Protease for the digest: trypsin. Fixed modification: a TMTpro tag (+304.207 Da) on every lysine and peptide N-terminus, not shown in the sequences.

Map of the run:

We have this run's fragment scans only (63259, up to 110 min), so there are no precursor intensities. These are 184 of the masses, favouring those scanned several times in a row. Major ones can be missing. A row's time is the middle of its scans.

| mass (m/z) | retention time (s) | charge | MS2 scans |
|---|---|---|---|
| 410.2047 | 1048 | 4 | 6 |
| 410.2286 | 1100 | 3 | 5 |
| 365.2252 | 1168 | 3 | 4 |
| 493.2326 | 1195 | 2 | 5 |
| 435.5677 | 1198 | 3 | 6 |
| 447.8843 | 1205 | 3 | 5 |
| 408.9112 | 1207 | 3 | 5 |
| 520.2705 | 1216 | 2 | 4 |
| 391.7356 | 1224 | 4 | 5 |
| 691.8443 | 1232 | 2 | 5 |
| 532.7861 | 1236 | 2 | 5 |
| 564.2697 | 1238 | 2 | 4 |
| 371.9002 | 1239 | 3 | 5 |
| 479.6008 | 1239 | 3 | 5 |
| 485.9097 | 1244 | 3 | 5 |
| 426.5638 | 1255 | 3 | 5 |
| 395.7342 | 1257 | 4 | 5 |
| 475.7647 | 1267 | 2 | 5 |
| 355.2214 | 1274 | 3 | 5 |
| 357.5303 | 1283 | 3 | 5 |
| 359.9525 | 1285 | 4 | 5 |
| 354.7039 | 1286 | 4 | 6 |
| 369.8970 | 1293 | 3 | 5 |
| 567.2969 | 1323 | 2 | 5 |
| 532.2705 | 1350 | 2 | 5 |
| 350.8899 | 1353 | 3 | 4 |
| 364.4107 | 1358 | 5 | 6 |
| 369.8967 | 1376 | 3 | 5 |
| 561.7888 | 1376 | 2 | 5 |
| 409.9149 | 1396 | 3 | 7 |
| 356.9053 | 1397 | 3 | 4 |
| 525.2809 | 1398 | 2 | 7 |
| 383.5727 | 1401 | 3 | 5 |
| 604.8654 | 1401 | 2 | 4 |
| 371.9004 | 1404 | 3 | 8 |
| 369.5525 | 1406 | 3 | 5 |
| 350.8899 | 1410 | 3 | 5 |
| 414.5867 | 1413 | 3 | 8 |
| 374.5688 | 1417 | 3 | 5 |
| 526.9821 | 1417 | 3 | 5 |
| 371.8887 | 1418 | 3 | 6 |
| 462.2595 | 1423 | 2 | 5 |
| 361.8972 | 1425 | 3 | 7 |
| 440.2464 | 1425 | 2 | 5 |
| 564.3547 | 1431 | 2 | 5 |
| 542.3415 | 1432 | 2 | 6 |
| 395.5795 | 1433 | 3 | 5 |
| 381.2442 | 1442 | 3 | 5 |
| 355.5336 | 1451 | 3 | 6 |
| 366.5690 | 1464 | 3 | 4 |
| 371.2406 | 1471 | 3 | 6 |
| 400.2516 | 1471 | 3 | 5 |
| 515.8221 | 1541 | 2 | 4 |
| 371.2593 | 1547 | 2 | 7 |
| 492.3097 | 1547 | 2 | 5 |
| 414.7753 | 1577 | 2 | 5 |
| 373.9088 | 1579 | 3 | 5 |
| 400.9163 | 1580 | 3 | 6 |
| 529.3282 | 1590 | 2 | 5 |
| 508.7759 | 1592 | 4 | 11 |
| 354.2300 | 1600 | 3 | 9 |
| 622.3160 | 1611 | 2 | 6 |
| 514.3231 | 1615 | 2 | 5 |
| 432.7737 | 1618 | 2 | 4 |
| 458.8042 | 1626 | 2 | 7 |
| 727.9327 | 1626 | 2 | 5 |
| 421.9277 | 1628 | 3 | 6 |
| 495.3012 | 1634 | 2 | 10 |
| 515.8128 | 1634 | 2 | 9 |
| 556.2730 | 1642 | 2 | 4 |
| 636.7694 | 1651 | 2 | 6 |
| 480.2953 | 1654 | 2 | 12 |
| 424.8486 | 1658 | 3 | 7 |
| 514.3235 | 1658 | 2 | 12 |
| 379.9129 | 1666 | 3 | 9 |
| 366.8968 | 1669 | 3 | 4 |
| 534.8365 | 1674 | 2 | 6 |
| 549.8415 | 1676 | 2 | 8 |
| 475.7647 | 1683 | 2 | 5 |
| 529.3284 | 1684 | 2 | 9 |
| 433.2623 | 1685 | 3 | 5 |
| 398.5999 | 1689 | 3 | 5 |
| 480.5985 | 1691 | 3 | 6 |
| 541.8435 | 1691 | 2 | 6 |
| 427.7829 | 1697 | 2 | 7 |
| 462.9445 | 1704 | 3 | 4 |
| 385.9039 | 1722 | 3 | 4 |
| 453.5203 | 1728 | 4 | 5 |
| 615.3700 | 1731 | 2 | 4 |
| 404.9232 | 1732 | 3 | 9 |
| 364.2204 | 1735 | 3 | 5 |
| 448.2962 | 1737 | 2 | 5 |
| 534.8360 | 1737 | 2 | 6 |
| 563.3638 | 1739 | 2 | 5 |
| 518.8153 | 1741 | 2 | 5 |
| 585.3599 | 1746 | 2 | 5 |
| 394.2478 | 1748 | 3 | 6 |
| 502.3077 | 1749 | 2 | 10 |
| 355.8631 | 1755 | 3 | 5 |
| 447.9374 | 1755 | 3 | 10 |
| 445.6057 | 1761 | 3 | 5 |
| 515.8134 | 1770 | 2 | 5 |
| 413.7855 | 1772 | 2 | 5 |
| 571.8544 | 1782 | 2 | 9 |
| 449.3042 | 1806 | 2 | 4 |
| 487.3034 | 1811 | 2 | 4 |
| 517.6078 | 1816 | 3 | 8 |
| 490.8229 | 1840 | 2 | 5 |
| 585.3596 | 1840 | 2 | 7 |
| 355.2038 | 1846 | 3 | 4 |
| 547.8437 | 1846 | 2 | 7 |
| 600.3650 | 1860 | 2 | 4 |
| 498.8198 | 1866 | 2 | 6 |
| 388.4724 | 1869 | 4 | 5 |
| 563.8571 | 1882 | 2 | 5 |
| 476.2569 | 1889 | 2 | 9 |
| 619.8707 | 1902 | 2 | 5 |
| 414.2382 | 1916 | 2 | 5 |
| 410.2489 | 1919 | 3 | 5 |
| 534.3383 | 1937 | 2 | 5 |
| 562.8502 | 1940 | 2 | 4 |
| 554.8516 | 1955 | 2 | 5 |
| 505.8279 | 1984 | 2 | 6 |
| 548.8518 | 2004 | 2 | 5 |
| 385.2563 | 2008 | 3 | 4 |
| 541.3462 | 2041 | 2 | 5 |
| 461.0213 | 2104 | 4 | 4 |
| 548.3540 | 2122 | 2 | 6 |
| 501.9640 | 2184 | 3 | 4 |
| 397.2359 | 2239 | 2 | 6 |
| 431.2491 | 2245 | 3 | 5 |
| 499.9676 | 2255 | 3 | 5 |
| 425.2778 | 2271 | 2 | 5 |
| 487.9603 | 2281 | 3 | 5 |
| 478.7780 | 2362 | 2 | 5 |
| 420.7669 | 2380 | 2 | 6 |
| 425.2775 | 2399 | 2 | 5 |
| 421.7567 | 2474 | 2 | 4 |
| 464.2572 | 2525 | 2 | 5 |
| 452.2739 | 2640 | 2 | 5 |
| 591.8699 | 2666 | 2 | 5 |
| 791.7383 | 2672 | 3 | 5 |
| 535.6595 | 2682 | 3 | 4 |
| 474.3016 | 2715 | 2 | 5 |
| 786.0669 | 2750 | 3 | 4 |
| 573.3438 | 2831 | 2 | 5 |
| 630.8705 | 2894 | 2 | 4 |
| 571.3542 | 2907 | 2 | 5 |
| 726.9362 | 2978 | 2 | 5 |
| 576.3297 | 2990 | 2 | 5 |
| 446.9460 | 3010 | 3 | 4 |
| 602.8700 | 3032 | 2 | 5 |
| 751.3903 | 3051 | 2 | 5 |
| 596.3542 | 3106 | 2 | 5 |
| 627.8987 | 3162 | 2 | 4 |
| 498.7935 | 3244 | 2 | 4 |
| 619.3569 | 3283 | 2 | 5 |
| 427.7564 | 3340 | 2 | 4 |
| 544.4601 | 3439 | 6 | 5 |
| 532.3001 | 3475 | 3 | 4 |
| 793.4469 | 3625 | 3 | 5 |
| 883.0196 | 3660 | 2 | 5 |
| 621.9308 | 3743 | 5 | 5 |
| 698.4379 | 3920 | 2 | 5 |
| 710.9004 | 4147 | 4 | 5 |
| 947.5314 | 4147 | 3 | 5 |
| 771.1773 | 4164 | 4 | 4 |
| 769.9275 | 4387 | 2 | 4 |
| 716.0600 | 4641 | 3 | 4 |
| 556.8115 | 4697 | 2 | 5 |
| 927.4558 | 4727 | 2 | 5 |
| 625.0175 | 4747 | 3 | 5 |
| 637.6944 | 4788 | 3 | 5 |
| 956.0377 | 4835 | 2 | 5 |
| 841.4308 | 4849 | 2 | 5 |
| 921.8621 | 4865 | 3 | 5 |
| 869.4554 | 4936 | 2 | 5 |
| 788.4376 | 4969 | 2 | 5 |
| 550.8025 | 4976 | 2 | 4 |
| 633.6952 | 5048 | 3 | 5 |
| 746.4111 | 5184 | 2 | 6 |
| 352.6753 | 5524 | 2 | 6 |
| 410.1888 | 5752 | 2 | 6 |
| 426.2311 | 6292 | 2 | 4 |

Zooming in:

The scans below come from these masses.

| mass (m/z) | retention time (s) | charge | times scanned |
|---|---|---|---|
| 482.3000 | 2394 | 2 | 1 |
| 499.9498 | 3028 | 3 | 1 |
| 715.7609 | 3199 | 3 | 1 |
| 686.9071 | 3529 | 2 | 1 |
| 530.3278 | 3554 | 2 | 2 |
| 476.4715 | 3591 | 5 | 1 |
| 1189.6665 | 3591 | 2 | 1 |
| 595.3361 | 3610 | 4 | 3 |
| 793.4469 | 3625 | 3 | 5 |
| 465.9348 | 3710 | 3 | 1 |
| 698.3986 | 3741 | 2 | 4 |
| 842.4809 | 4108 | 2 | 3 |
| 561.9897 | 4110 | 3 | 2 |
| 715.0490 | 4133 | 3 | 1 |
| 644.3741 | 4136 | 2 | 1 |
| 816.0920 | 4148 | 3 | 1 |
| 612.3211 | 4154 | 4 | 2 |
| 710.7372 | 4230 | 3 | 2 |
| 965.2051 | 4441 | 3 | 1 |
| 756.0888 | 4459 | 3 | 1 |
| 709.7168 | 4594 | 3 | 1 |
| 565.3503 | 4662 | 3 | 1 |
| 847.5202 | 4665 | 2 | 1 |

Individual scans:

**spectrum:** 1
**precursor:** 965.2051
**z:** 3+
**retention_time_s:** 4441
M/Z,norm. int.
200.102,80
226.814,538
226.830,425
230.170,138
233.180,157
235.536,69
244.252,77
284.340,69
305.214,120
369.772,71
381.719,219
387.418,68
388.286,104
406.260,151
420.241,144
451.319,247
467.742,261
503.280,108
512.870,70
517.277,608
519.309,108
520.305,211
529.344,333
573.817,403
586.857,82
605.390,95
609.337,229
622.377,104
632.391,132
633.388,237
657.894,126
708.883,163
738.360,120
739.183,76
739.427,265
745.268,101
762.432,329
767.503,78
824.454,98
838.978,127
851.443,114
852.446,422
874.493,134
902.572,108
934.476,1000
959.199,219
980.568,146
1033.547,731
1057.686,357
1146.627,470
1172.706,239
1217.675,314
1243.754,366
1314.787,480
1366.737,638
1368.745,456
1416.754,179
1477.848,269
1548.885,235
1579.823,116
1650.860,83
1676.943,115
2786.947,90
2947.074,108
Plausible peptides:
1. TNLEGDVLAQAYAADSSKK: 99%
Assignments:
mz,ion
934.48,b6+
1033.55,b7+
1314.79,y7+
1146.63,b8+
1243.75,y6+
1057.69,y4+
529.34,y4++
762.43,b4+
1217.68,b9+
1477.85,y8+
739.43,y8++
451.32,y1+
1172.71,y5+
633.39,b3+
1548.89,y9+
959.20,parent-H2O+++
520.31,b2+
1416.75,b11+
406.26,b1+
980.57,y13++
874.49,y11++
838.98,y10++
657.89,y7++
305.21,tag ion
1579.82,b12+
1676.94,y10+
503.28,b2-NH3+
622.38,y6++
605.39,a3+
1650.86,b13+
586.86,y5++
200.10,AQ internal

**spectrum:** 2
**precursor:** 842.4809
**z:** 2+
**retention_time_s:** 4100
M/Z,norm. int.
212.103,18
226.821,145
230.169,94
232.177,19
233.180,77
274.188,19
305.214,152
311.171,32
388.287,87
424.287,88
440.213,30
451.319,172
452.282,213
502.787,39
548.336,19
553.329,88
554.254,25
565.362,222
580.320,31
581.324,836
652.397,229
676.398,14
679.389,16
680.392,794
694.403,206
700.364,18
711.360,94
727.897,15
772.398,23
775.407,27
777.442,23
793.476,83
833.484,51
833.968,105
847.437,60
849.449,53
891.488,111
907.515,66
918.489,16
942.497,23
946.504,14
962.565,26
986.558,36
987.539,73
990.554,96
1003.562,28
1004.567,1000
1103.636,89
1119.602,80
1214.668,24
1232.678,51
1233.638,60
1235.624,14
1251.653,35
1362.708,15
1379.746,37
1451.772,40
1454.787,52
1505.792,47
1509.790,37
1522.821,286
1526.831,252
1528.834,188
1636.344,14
Plausible peptides:
1. FEVPNVENK: 99%
Assignments:
mz,ion
1004.57,y6+
581.32,b2+
680.39,b3+
652.40,a3+
565.36,y2+
452.28,b1+
694.40,y3+
451.32,y1+
305.21,tag ion
891.49,b5+
833.97,parent-NH3++
990.55,b6+
1103.64,y7+
553.33,a2+
424.29,a1+
793.48,y4+
1119.60,b7+
987.54,y6-NH3+
907.52,y5+
1233.64,b8+
1232.68,y8+
502.79,y6++
986.56,y6-H2O+
311.17,VPN internal
440.21,EVPN internal
962.57,a6+
554.25,PNVEN internal
1214.67,y8-H2O+
777.44,b4+
548.34,y2-NH3+
212.10,PN internal
676.40,y3-H2O+

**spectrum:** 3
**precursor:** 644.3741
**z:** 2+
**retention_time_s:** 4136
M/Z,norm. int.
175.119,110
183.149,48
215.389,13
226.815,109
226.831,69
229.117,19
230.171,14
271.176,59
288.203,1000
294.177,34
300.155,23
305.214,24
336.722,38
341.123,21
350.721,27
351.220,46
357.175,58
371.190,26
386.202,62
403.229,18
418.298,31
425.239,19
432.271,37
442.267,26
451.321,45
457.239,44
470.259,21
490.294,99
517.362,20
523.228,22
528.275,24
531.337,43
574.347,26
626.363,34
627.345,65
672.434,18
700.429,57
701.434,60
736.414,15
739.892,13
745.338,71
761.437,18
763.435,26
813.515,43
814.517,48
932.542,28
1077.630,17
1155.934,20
Plausible peptides: no reliable match

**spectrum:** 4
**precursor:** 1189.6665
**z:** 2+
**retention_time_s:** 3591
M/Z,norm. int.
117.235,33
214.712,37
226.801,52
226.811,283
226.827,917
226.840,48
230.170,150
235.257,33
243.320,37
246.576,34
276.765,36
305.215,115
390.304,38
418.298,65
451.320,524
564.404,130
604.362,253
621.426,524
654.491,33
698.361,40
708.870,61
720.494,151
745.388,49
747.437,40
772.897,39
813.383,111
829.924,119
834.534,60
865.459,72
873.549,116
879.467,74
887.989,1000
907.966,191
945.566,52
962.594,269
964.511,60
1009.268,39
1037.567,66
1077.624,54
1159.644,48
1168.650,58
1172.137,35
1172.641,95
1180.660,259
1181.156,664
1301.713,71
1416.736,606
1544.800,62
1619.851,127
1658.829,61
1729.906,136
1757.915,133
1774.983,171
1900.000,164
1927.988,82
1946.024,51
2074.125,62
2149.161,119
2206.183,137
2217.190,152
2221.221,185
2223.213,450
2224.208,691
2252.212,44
Plausible peptides:
1. LADLRGQNEDQNVGIK: 99%
Assignments:
mz,ion
887.99,y13++
1181.16,parent-NH3++
1416.74,b10+
451.32,y1+
621.43,y3+
962.59,y6+
1180.66,parent-H2O++
604.36,b3+
907.97,b14++
1774.98,y13+
720.49,y4+
1729.91,a13+
1757.92,b13+
564.40,y2+
829.92,b12++
873.55,b5+
305.22,tag ion
879.47,b13++
1301.71,b9+
418.30,b1+
1544.80,b11+
708.87,b10++
1658.83,b12+
964.51,b15++
834.53,y5+
1077.62,y7+
945.57,y6-NH3+
772.90,b11++
390.30,a1+

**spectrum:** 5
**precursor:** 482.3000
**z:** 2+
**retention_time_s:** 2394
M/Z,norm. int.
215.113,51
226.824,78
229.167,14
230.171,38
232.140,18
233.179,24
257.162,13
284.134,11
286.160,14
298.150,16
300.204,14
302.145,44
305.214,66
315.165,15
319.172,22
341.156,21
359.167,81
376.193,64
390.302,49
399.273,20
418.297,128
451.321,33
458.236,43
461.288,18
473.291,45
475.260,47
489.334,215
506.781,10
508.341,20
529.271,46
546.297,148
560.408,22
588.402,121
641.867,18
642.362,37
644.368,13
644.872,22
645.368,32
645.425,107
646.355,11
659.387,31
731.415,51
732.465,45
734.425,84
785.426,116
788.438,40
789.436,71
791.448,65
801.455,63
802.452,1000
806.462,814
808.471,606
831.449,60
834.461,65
Plausible peptides:
1. IAVGSGR: 99%
Assignments:
mz,ion
489.33,b2+
546.30,y6+
418.30,b1+
588.40,b3+
645.43,b4+
359.17,y4-NH3+
305.21,tag ion
376.19,y4+
215.11,y2-NH3+
390.30,a1+
475.26,y5+
529.27,y6-NH3+
473.29,parent-H2O++
302.15,y3-NH3+
458.24,y5-NH3+
560.41,a3+
319.17,y3+
232.14,y2+
315.17,AVGS internal

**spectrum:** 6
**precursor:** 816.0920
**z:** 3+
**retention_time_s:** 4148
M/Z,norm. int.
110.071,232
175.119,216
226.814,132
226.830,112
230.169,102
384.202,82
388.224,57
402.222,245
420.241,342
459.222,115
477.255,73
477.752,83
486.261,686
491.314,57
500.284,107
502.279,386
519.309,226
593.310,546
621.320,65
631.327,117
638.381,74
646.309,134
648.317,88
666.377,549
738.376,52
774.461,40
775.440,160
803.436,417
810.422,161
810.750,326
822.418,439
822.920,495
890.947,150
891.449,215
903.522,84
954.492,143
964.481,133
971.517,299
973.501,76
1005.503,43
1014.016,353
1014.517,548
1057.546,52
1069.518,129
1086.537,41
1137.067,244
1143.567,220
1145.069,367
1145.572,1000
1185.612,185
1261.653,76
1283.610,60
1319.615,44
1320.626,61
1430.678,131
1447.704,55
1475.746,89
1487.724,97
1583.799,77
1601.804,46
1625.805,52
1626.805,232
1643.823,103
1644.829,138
Plausible peptides:
1. DVFHPVFDVDQQGRPVMR: 99%
Assignments:
mz,ion
486.26,y8++
666.38,b3+
1014.52,y17++ isotope
593.31,y10++
822.92,y14++ isotope
822.42,y14++
803.44,b4+
502.28,y4+
1014.02,y17++
420.24,b1+
810.75,parent-NH3+++ isotope
971.52,y8+
402.22,b4++
1626.81,y14-NH3+
110.07,H immonium
519.31,b2+
175.12,y1+
891.45,y15++ isotope
1185.61,y10+
810.42,parent-NH3+++
775.44,a4+
890.95,y15++
954.49,y8-NH3+
1644.83,y14+ isotope
964.48,y16++
1430.68,y12-NH3+
1069.52,y9-NH3+
631.33,b8++
459.22,PVFD internal
500.28,b6++
1643.82,y14+
1475.75,b10+
477.75,y8-NH3++
384.20,VFH internal
1261.65,b8+
638.38,a3+
1283.61,y11-NH3+
491.31,a2+
1447.70,y12+
1625.81,y14-H2O+
738.38,b10++
1005.50,y17-NH3++
1086.54,y9+

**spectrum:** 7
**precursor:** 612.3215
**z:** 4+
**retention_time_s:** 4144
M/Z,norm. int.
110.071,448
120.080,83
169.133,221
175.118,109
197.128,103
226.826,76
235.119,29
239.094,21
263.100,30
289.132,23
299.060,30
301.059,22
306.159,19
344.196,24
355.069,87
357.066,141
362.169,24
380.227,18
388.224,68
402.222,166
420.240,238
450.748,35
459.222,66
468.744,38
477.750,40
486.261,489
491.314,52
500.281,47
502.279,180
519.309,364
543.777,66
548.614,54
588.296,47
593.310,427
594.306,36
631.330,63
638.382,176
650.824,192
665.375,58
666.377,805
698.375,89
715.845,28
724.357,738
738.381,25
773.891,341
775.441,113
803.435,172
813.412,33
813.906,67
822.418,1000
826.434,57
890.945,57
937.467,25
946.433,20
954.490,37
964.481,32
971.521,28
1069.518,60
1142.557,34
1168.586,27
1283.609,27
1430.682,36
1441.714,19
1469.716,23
The same neutral mass as scan 6, in a different charge state and at about the same time. Recurring here: scan 6's y1+, y4+, y8+, y8++, y10++, y14++, y15++ and y16++.
Plausible peptides:
1. DVFHPVFDVDQQGRPVMR: 99%
Assignments:
mz,ion
822.42,y14++
666.38,b3+
724.36,y12++
486.26,y8++
110.07,H immonium
593.31,y10++
519.31,b2+
773.89,y13++
420.24,b1+
169.13,PV-CO internal
650.82,y11++
502.28,y4+
638.38,a3+
803.44,b4+
402.22,b4++
775.44,a4+
175.12,y1+
197.13,PV internal
698.38,y6-NH3+
120.08,F immonium
813.91,y14-NH3++
543.78,y9++
459.22,PVFD internal
631.33,b8++
1069.52,y9-NH3+
890.95,y15++
826.43,y7-NH3+
548.61,y14+++
491.31,a2+
500.28,b6++
477.75,y8-NH3++
954.49,y8-NH3+
1430.68,y12-NH3+
594.31,y15+++
450.75,b5++
813.41,y14-H2O++
964.48,y16++
263.10,FD internal
235.12,HP internal
715.85,y12-NH3++
971.52,y8+
1283.61,y11-NH3+
1168.59,y10-NH3+
738.38,b10++
362.17,VFD internal
344.20,PVF internal
289.13,y2-NH3+
306.16,y2+

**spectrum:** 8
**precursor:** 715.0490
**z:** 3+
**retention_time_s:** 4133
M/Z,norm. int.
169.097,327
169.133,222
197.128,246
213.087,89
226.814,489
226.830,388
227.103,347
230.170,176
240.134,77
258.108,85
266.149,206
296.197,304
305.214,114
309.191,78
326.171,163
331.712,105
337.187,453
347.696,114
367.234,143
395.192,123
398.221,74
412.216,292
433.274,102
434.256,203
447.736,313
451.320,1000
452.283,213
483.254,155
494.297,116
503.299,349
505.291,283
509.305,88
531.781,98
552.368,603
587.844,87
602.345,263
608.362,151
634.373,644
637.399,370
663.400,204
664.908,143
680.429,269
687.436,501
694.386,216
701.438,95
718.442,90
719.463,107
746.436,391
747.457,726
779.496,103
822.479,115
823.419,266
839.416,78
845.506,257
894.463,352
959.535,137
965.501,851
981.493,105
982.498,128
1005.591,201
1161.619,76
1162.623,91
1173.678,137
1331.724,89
Plausible peptides:
1. SLEIPDSM[+15.9949]QGQWK: 99%
Assignments:
mz,ion
451.32,y1+
747.46,b4+
634.37,b3+
637.40,y2+
959.54,b6+
822.48,y4+
305.21,tag ion
719.46,a4+

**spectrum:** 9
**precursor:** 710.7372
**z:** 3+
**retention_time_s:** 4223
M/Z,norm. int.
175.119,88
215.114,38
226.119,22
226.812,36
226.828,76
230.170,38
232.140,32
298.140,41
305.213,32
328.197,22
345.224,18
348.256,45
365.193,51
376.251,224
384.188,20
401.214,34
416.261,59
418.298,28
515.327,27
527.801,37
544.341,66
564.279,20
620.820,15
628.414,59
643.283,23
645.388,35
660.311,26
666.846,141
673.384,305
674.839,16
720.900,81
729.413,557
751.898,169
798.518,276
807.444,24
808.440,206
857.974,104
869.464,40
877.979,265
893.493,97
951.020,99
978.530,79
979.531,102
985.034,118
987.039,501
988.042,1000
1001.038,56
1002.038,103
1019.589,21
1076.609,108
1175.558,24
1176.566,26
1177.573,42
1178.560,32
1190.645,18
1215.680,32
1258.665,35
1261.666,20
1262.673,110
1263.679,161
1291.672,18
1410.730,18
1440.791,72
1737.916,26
Plausible peptides:
1. APAEPQRYDAVLVAIGR: 99%
Assignments:
mz,ion
729.41,y13++
673.38,b4+
798.52,y8+
877.98,y16++
376.25,b1+
808.44,b12++
751.90,b11++
666.85,b9++
1076.61,y10+
857.97,b13++
893.49,b14++
175.12,y1+
720.90,y13-NH3++
1440.79,y13-NH3+
544.34,b3+
628.41,y6+
416.26,y4+
348.26,a1+
298.14,PAE internal
869.46,y16-NH3++
215.11,y2-NH3+
527.80,b7++
645.39,a4+
305.21,tag ion
232.14,y2+
1215.68,y11-NH3+
515.33,y5+
1737.92,y16-NH3+
660.31,PQRYD internal
226.12,PQ internal
328.20,y3-NH3+
345.22,y3+

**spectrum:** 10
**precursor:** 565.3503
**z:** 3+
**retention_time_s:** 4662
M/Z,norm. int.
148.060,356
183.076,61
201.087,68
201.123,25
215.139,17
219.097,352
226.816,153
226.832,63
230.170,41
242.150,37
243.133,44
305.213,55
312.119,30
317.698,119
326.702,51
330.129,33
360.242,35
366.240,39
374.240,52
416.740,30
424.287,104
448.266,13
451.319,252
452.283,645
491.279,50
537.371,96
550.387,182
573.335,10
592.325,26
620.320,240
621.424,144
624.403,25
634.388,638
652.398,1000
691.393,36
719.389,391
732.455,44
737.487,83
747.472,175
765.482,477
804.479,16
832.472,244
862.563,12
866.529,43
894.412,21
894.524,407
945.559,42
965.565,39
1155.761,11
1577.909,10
Plausible peptides:
1. ADEVLLQAVK: 99%
Assignments:
mz,ion
719.39,b4+
451.32,y1+
832.47,b5+
620.32,b3+
550.39,y2+
621.42,y3+
305.21,tag ion
491.28,b2+
732.46,y4-NH3+
945.56,b6+
691.39,a4+
592.33,a3+
804.48,a5+
862.56,y5+

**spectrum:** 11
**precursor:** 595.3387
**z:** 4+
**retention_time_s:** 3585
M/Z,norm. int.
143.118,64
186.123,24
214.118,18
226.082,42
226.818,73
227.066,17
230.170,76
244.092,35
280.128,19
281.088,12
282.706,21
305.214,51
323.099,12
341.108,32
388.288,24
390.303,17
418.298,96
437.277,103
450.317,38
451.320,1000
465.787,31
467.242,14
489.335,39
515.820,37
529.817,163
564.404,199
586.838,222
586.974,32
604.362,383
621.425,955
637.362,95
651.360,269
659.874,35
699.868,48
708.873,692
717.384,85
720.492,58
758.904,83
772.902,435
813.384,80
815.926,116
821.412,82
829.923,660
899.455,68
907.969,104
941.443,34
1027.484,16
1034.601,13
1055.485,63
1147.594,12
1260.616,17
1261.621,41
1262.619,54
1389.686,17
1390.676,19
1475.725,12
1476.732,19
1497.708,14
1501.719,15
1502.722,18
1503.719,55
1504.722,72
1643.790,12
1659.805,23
The same neutral mass as scan 4, in a different charge state and at about the same time. The peaks in common include scan 4's b10++, b11++, b12++, b14++, y1+, y2+, y3+ and y4+.
Plausible peptides:
1. LADLRGQNEDQNVGIK: 99%
Assignments:
mz,ion
451.32,y1+
621.43,y3+
708.87,b10++
829.92,b12++
772.90,b11++
604.36,b3+
651.36,b9++
586.84,b8++
564.40,y2+
529.82,b7++
907.97,b14++
437.28,b5++
418.30,b1+
821.41,b12-NH3++
899.46,b14-NH3++
720.49,y4+
305.21,tag ion
699.87,b10-H2O++
226.08,NE-H2O internal
489.34,b2+
244.09,NE internal
465.79,b6++
186.12,NV-CO internal
282.71,y2++
214.12,NV internal
390.30,a1+

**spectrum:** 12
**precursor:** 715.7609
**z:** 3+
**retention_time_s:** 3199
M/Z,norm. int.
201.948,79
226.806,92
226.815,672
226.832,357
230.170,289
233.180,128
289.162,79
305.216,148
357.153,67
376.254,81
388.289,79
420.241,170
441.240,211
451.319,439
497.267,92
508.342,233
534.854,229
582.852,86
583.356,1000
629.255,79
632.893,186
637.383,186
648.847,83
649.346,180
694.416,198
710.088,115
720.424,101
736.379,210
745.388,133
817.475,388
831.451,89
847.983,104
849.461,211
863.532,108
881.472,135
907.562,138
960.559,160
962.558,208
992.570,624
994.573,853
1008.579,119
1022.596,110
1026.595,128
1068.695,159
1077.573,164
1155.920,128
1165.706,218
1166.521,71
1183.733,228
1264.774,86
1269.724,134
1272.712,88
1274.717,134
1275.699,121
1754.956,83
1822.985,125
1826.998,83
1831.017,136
Plausible peptides:
1. DNTTIIDGAGKK: 99%
Assignments:
mz,ion
583.36,y6-H2O++
451.32,y1+
534.85,y5++
1183.73,y6+
1165.71,y6-H2O+
849.46,b5+
736.38,b4+
420.24,b1+
1077.57,b7+
1068.70,y5+
305.22,tag ion
710.09,parent-NH3+++
847.98,b11++
831.45,b5-H2O+

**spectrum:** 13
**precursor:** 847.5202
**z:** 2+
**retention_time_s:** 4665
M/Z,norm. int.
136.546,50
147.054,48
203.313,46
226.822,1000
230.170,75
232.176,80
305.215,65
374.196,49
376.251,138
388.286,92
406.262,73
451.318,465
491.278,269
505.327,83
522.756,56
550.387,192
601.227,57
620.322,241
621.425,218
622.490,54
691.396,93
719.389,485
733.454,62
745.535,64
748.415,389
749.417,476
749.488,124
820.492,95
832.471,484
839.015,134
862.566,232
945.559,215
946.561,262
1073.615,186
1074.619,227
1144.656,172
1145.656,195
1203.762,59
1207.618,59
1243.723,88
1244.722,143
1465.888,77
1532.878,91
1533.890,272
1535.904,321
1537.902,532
Same neutral mass as scan 10, at another charge and at about the same time. The peaks in common include scan 10's b3+, b4+, b5+, b6+, y1+, y2+, y3+ and y5+.
Plausible peptides:
1. ADEVLLQAVK: 99%
Assignments:
mz,ion
719.39,b4+
832.47,b5+
451.32,y1+
491.28,b2+
620.32,b3+
862.57,y5+
1074.62,b7+ isotope
621.43,y3+
945.56,b6+
1145.66,b8+ isotope
550.39,y2+
1073.62,b7+
1144.66,b8+
376.25,b1+
839.02,parent-NH3++
749.49,y4+
691.40,a4+
1243.72,b9+
305.22,tag ion
1203.76,y8+

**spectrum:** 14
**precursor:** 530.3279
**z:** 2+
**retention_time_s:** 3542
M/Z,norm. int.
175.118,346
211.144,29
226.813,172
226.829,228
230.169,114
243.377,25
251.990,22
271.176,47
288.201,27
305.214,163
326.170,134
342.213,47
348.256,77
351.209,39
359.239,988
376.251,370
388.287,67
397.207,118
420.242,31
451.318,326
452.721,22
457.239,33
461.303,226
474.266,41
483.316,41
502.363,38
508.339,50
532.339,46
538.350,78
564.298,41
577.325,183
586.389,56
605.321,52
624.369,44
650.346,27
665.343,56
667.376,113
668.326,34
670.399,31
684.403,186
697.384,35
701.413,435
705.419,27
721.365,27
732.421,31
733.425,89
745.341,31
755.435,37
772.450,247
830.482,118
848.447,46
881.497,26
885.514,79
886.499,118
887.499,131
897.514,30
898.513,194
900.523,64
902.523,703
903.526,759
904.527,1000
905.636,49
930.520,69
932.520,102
Plausible peptides:
1. APLDALR: 95%
Assignments:
mz,ion
359.24,y3+
701.41,b4+
376.25,b1+
175.12,y1+
772.45,b5+
684.40,y6+
305.21,tag ion
326.17,PLD internal
397.21,PLDA internal
667.38,y6-NH3+
348.26,a1+
586.39,b3+
342.21,y3-NH3+
271.18,y2-NH3+
474.27,y4+
457.24,y4-NH3+
288.20,y2+

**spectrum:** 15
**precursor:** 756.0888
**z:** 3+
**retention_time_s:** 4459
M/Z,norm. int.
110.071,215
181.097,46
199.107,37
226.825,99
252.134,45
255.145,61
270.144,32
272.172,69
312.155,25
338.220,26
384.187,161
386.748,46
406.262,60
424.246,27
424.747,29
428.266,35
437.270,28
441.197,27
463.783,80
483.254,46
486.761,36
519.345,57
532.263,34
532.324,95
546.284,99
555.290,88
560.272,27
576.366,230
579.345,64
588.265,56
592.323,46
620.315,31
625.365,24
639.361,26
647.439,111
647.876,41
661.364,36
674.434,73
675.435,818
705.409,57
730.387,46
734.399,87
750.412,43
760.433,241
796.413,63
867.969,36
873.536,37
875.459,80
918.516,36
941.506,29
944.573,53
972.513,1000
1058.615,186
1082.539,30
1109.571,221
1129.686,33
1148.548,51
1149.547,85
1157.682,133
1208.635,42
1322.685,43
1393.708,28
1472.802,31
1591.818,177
Plausible peptides:
1. TIGVPTANVHPDVEFIPR: 99%
Assignments:
mz,ion
972.51,y8+
675.44,b4+
760.43,y6+
576.37,b3+
1109.57,y9+
110.07,H immonium
1058.62,b8+
1591.82,y14+
384.19,PTAN internal
1157.68,b9+
647.44,a4+
546.28,y9-H2O++
532.32,y4+
555.29,y9++
875.46,y7+
272.17,y2+
796.41,y14++
255.15,y2-NH3+
406.26,b1+
519.35,b2+
588.27,PDVEF internal
944.57,b7+
483.25,PTANV internal
181.10,PT-H2O internal
252.13,PTA-H2O internal
1322.69,y11+
750.41,parent-NH3+++
1208.64,y10+
647.88,b10++
199.11,PT internal
873.54,b6+
486.76,y8++
661.36,y5+
867.97,b14++
1129.69,a9+
270.14,PTA internal
620.32,PTANVH internal
941.51,b15++
1393.71,y12+
441.20,PDVE internal
639.36,b10-NH3++
312.16,PDV internal
Another precursor seems to contribute: QDSVIAVVPIGYADGYHR, charge 3, m/z 755.41; its peaks: y4+ 532.26, b4+ 734.40, b6+ 918.52, y10+ 1148.55

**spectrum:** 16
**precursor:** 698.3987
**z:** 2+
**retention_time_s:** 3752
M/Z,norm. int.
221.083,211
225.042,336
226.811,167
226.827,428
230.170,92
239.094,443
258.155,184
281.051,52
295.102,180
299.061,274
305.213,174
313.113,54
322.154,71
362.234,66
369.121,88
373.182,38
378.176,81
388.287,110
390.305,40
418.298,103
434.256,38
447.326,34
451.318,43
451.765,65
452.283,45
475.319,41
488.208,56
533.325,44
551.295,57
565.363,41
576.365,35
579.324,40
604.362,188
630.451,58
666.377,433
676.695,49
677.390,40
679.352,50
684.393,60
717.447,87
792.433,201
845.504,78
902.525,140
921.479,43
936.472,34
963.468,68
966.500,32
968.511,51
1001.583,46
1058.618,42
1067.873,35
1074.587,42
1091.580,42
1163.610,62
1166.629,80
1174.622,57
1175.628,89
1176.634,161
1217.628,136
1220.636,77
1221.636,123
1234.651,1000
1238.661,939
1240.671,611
Plausible peptides:
1. GLELQGVGYR: 90%
Assignments:
mz,ion
792.43,y7+
604.36,b3+
305.21,tag ion
902.53,b6+
717.45,b4+
378.18,y3-NH3+
845.50,b5+
362.23,b1+
551.30,y5+
679.35,y6+
1001.58,b7+
921.48,y8+
1058.62,b8+
475.32,b2+
576.37,a3+
447.33,a2+

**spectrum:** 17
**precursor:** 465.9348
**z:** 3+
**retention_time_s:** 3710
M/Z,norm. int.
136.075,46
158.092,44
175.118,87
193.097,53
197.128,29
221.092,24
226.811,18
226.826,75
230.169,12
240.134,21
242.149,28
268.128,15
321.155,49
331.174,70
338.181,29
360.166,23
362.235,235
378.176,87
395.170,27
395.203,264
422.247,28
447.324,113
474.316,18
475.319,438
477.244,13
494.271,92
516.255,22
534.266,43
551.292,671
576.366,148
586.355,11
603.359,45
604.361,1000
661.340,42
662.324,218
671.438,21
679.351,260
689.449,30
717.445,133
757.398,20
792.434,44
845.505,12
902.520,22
Same neutral mass as scan 16, at another charge. Shared peaks include scan 16's b2+, b3+, b4+, b5+, b6+, y5+, y6+ and y7+.
Plausible peptides:
1. GLELQGVGYR: 99%
Assignments:
mz,ion
604.36,b3+
551.29,y5+
475.32,b2+
395.20,y3+
679.35,y6+
362.24,b1+
662.32,y6-NH3+
576.37,a3+
717.45,b4+
447.32,a2+
494.27,y4+
378.18,y3-NH3+
175.12,y1+
193.10,GY-CO internal
321.16,y2-NH3+
136.08,Y immonium
792.43,y7+
158.09,y1-NH3+
534.27,y5-NH3+
689.45,a4+
338.18,y2+
242.15,LQ internal
221.09,GY internal
902.52,b6+
477.24,y4-NH3+
845.51,b5+
586.36,b3-H2O+

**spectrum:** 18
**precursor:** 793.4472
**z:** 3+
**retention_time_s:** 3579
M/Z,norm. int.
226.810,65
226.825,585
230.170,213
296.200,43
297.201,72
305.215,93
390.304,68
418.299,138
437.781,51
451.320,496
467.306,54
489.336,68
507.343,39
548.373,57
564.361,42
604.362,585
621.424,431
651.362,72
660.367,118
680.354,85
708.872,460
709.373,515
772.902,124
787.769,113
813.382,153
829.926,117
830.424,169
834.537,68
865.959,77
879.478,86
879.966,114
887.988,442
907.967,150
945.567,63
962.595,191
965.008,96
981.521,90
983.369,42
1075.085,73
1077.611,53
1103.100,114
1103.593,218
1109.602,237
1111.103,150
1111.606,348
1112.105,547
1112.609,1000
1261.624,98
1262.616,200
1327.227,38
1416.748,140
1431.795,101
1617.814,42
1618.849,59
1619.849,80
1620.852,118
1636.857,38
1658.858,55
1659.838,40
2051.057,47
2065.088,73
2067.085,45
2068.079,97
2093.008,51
Same neutral mass as scan 4, at another charge and at about the same time. The peaks in common include scan 4's b12++, b14++, y1+, y3+, y5+, y6+, y7+ and y13++.
Plausible peptides:
1. LADLRGQNEDQNVGIK: 99%
Assignments:
mz,ion
604.36,b3+
709.37,b10++ isotope
451.32,y1+
708.87,b10++
887.99,y13++
621.42,y3+
962.60,y6+
830.42,b12++ isotope
907.97,b14++
1416.75,b10+
418.30,b1+
772.90,b11++
829.93,b12++
787.77,parent-NH3+++
305.22,tag ion
879.48,y13-NH3++
651.36,b9++
834.54,y5+
489.34,b2+
390.30,a1+
945.57,y6-NH3+
1658.86,b12+
1077.61,y7+

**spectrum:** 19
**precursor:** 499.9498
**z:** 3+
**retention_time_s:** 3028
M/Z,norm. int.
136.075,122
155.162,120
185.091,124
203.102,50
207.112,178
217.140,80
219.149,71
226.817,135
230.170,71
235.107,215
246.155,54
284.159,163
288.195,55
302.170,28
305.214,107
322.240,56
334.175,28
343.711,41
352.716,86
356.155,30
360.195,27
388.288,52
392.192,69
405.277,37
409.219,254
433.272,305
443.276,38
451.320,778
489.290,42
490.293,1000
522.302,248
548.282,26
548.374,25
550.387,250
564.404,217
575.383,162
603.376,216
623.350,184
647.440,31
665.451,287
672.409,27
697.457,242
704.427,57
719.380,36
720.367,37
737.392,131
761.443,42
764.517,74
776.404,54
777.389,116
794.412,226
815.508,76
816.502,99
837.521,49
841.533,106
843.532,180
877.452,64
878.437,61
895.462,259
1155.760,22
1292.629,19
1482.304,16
Plausible peptides:
1. QGITGNTLYAR: 99%
Assignments:
mz,ion
490.29,b2+
433.27,b1+
895.46,y8+
409.22,y3+
522.30,y4+
794.41,y7+
603.38,b3+
235.11,YA internal
623.35,y5+
207.11,YA-CO internal
575.38,a3+
737.39,y6+
136.08,Y immonium
777.39,y7-NH3+
305.21,tag ion
392.19,y3-NH3+
877.45,y8-H2O+
878.44,y8-NH3+
704.43,b4+
246.16,y2+
776.40,y7-H2O+
761.44,b5+
405.28,a1+
720.37,y6-NH3+
719.38,y6-H2O+
360.20,y6-H2O++

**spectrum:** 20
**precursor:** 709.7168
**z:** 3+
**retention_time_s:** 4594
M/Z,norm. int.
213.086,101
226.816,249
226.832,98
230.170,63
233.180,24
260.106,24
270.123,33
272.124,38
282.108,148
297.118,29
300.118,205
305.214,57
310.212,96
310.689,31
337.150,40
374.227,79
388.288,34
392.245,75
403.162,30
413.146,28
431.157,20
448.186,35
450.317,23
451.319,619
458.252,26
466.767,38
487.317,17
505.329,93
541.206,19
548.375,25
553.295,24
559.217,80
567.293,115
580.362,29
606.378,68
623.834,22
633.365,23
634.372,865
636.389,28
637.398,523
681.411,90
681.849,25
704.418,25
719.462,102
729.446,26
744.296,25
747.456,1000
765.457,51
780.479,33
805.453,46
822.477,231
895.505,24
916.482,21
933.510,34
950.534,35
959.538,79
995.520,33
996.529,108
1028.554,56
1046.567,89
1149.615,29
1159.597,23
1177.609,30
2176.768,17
Relative to scan 8, this peptide measures about 16.00 Da lighter. Shared peaks include scan 8's b3+, b4+, b6+, y1+, y2+ and y4+.
Plausible peptides:
1. SLEIPDSMQGQWK: 99%
Assignments:
mz,ion
747.46,b4+
634.37,b3+
451.32,y1+
637.40,y2+
822.48,y4+
300.12,PDS internal
282.11,PDS-H2O internal
719.46,a4+
213.09,PD internal
505.33,b2+
1046.57,b7+
559.22,PDSMQ internal
959.54,b6+
392.25,b1+
606.38,a3+
305.21,tag ion
1028.55,b7-H2O+
765.46,y3+
805.45,y4-NH3+
950.53,y5+
933.51,y5-NH3+
310.69,y2-NH3++
1177.61,b8+
1149.62,a8+
729.45,b4-H2O+
260.11,MQ internal
1159.60,b8-H2O+
431.16,PDSM internal
487.32,b2-H2O+

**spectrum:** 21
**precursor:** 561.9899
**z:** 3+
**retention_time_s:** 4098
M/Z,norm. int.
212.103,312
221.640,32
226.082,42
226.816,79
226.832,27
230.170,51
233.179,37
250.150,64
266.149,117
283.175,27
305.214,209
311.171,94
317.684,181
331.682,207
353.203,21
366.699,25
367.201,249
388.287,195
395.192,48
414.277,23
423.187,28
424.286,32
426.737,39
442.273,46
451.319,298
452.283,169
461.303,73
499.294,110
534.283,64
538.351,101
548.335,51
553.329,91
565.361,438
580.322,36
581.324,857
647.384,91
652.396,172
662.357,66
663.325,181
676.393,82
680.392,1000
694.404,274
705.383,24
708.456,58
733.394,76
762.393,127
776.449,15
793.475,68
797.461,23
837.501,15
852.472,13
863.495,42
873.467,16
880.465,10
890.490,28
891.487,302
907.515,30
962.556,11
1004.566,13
The same neutral mass as scan 2, at another charge and at about the same time. The peaks in common include scan 2's b3+, b5+, y1+, y2+, y3+, y4+, y5+ and y6+.
Plausible peptides:
1. FEVPNVENK: 99%
Assignments:
mz,ion
680.39,b3+
581.32,b2+
565.36,y2+
212.10,PN internal
891.49,b5+
451.32,y1+
694.40,y3+
305.21,tag ion
652.40,a3+
452.28,b1+
311.17,VPN internal
553.33,a2+
676.39,y3-H2O+
793.48,y4+
548.34,y2-NH3+
863.50,a5+
424.29,a1+
907.52,y5+
890.49,y5-NH3+
776.45,y4-NH3+
1004.57,y6+
Another precursor seems to contribute: GGDEVVKLEGLSK, charge 4, m/z 561.59; its peaks: b3+ 534.28, y2+ 538.35, b4+ 663.33, y4+ 708.46, b5+ 762.39, y5+ 837.50

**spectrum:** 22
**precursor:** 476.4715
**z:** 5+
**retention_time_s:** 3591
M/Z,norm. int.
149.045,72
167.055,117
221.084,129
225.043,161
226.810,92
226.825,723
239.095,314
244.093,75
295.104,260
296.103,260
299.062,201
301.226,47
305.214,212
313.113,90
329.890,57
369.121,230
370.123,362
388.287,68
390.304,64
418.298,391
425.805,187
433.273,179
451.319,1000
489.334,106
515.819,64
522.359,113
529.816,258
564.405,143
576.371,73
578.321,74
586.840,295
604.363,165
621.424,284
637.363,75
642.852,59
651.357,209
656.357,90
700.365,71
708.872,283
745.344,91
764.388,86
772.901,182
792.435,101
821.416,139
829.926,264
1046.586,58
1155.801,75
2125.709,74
The same neutral mass as scan 18, in a different charge state and at about the same time. The peaks in common include scan 18's b2+, b3+, b9++, b10++, b11++, b12++, y1+ and y3+.
Plausible peptides:
1. LADLRGQNEDQNVGIK: 99%
Assignments:
mz,ion
451.32,y1+
418.30,b1+
586.84,b8++
621.42,y3+
708.87,b10++
829.93,b12++
529.82,b7++
305.21,tag ion
651.36,b9++
772.90,b11++
604.36,b3+
564.41,y2+
821.42,b12-NH3++
489.33,b2+
764.39,b11-NH3++
244.09,NE internal
578.32,b8-NH3++
576.37,a3+
700.37,b10-NH3++
390.30,a1+
642.85,b9-NH3++

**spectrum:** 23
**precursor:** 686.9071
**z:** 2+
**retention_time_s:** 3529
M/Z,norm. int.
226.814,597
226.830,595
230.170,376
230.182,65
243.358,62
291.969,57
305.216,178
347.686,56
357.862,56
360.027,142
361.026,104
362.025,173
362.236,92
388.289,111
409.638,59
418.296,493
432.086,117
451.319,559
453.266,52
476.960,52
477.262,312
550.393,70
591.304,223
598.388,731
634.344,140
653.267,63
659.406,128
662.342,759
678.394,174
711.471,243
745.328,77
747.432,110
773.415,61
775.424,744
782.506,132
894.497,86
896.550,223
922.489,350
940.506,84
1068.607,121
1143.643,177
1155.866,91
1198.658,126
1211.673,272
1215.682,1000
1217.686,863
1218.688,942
Plausible peptides:
1. GDNAIFK: 99%
Assignments:
mz,ion
662.34,b4+
775.42,b5+
598.39,y2+
451.32,y1+
922.49,b6+
477.26,b2+
711.47,y3+
591.30,b3+
896.55,y5+
305.22,tag ion
678.39,parent-NH3++
634.34,a4+
782.51,y4+
747.43,a5+
362.24,b1+
894.50,a6+

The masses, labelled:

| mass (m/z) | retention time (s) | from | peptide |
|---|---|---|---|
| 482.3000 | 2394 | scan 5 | IAVGSGR |
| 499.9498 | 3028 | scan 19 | QGITGNTLYAR |
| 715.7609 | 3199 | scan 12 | DNTTIIDGAGKK |
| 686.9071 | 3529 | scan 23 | GDNAIFK |
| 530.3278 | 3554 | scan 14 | APLDALR |
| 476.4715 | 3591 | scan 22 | LADLRGQNEDQNVGIK |
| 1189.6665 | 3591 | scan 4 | LADLRGQNEDQNVGIK |
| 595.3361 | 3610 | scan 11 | LADLRGQNEDQNVGIK |
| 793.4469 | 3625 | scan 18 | LADLRGQNEDQNVGIK |
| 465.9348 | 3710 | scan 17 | GLELQGVGYR |
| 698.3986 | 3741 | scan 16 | GLELQGVGYR |
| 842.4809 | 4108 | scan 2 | FEVPNVENK |
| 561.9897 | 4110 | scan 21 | FEVPNVENK |
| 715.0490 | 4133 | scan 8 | SLEIPDSM[+15.9949]QGQWK |
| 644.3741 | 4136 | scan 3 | unknown |
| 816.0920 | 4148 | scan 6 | DVFHPVFDVDQQGRPVMR |
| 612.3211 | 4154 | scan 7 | DVFHPVFDVDQQGRPVMR |
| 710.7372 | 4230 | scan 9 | APAEPQRYDAVLVAIGR |
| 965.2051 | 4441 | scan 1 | TNLEGDVLAQAYAADSSKK |
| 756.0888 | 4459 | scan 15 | TIGVPTANVHPDVEFIPR |
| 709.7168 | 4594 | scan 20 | SLEIPDSMQGQWK |
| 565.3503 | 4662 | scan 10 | ADEVLLQAVK |
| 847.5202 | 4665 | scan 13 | ADEVLLQAVK |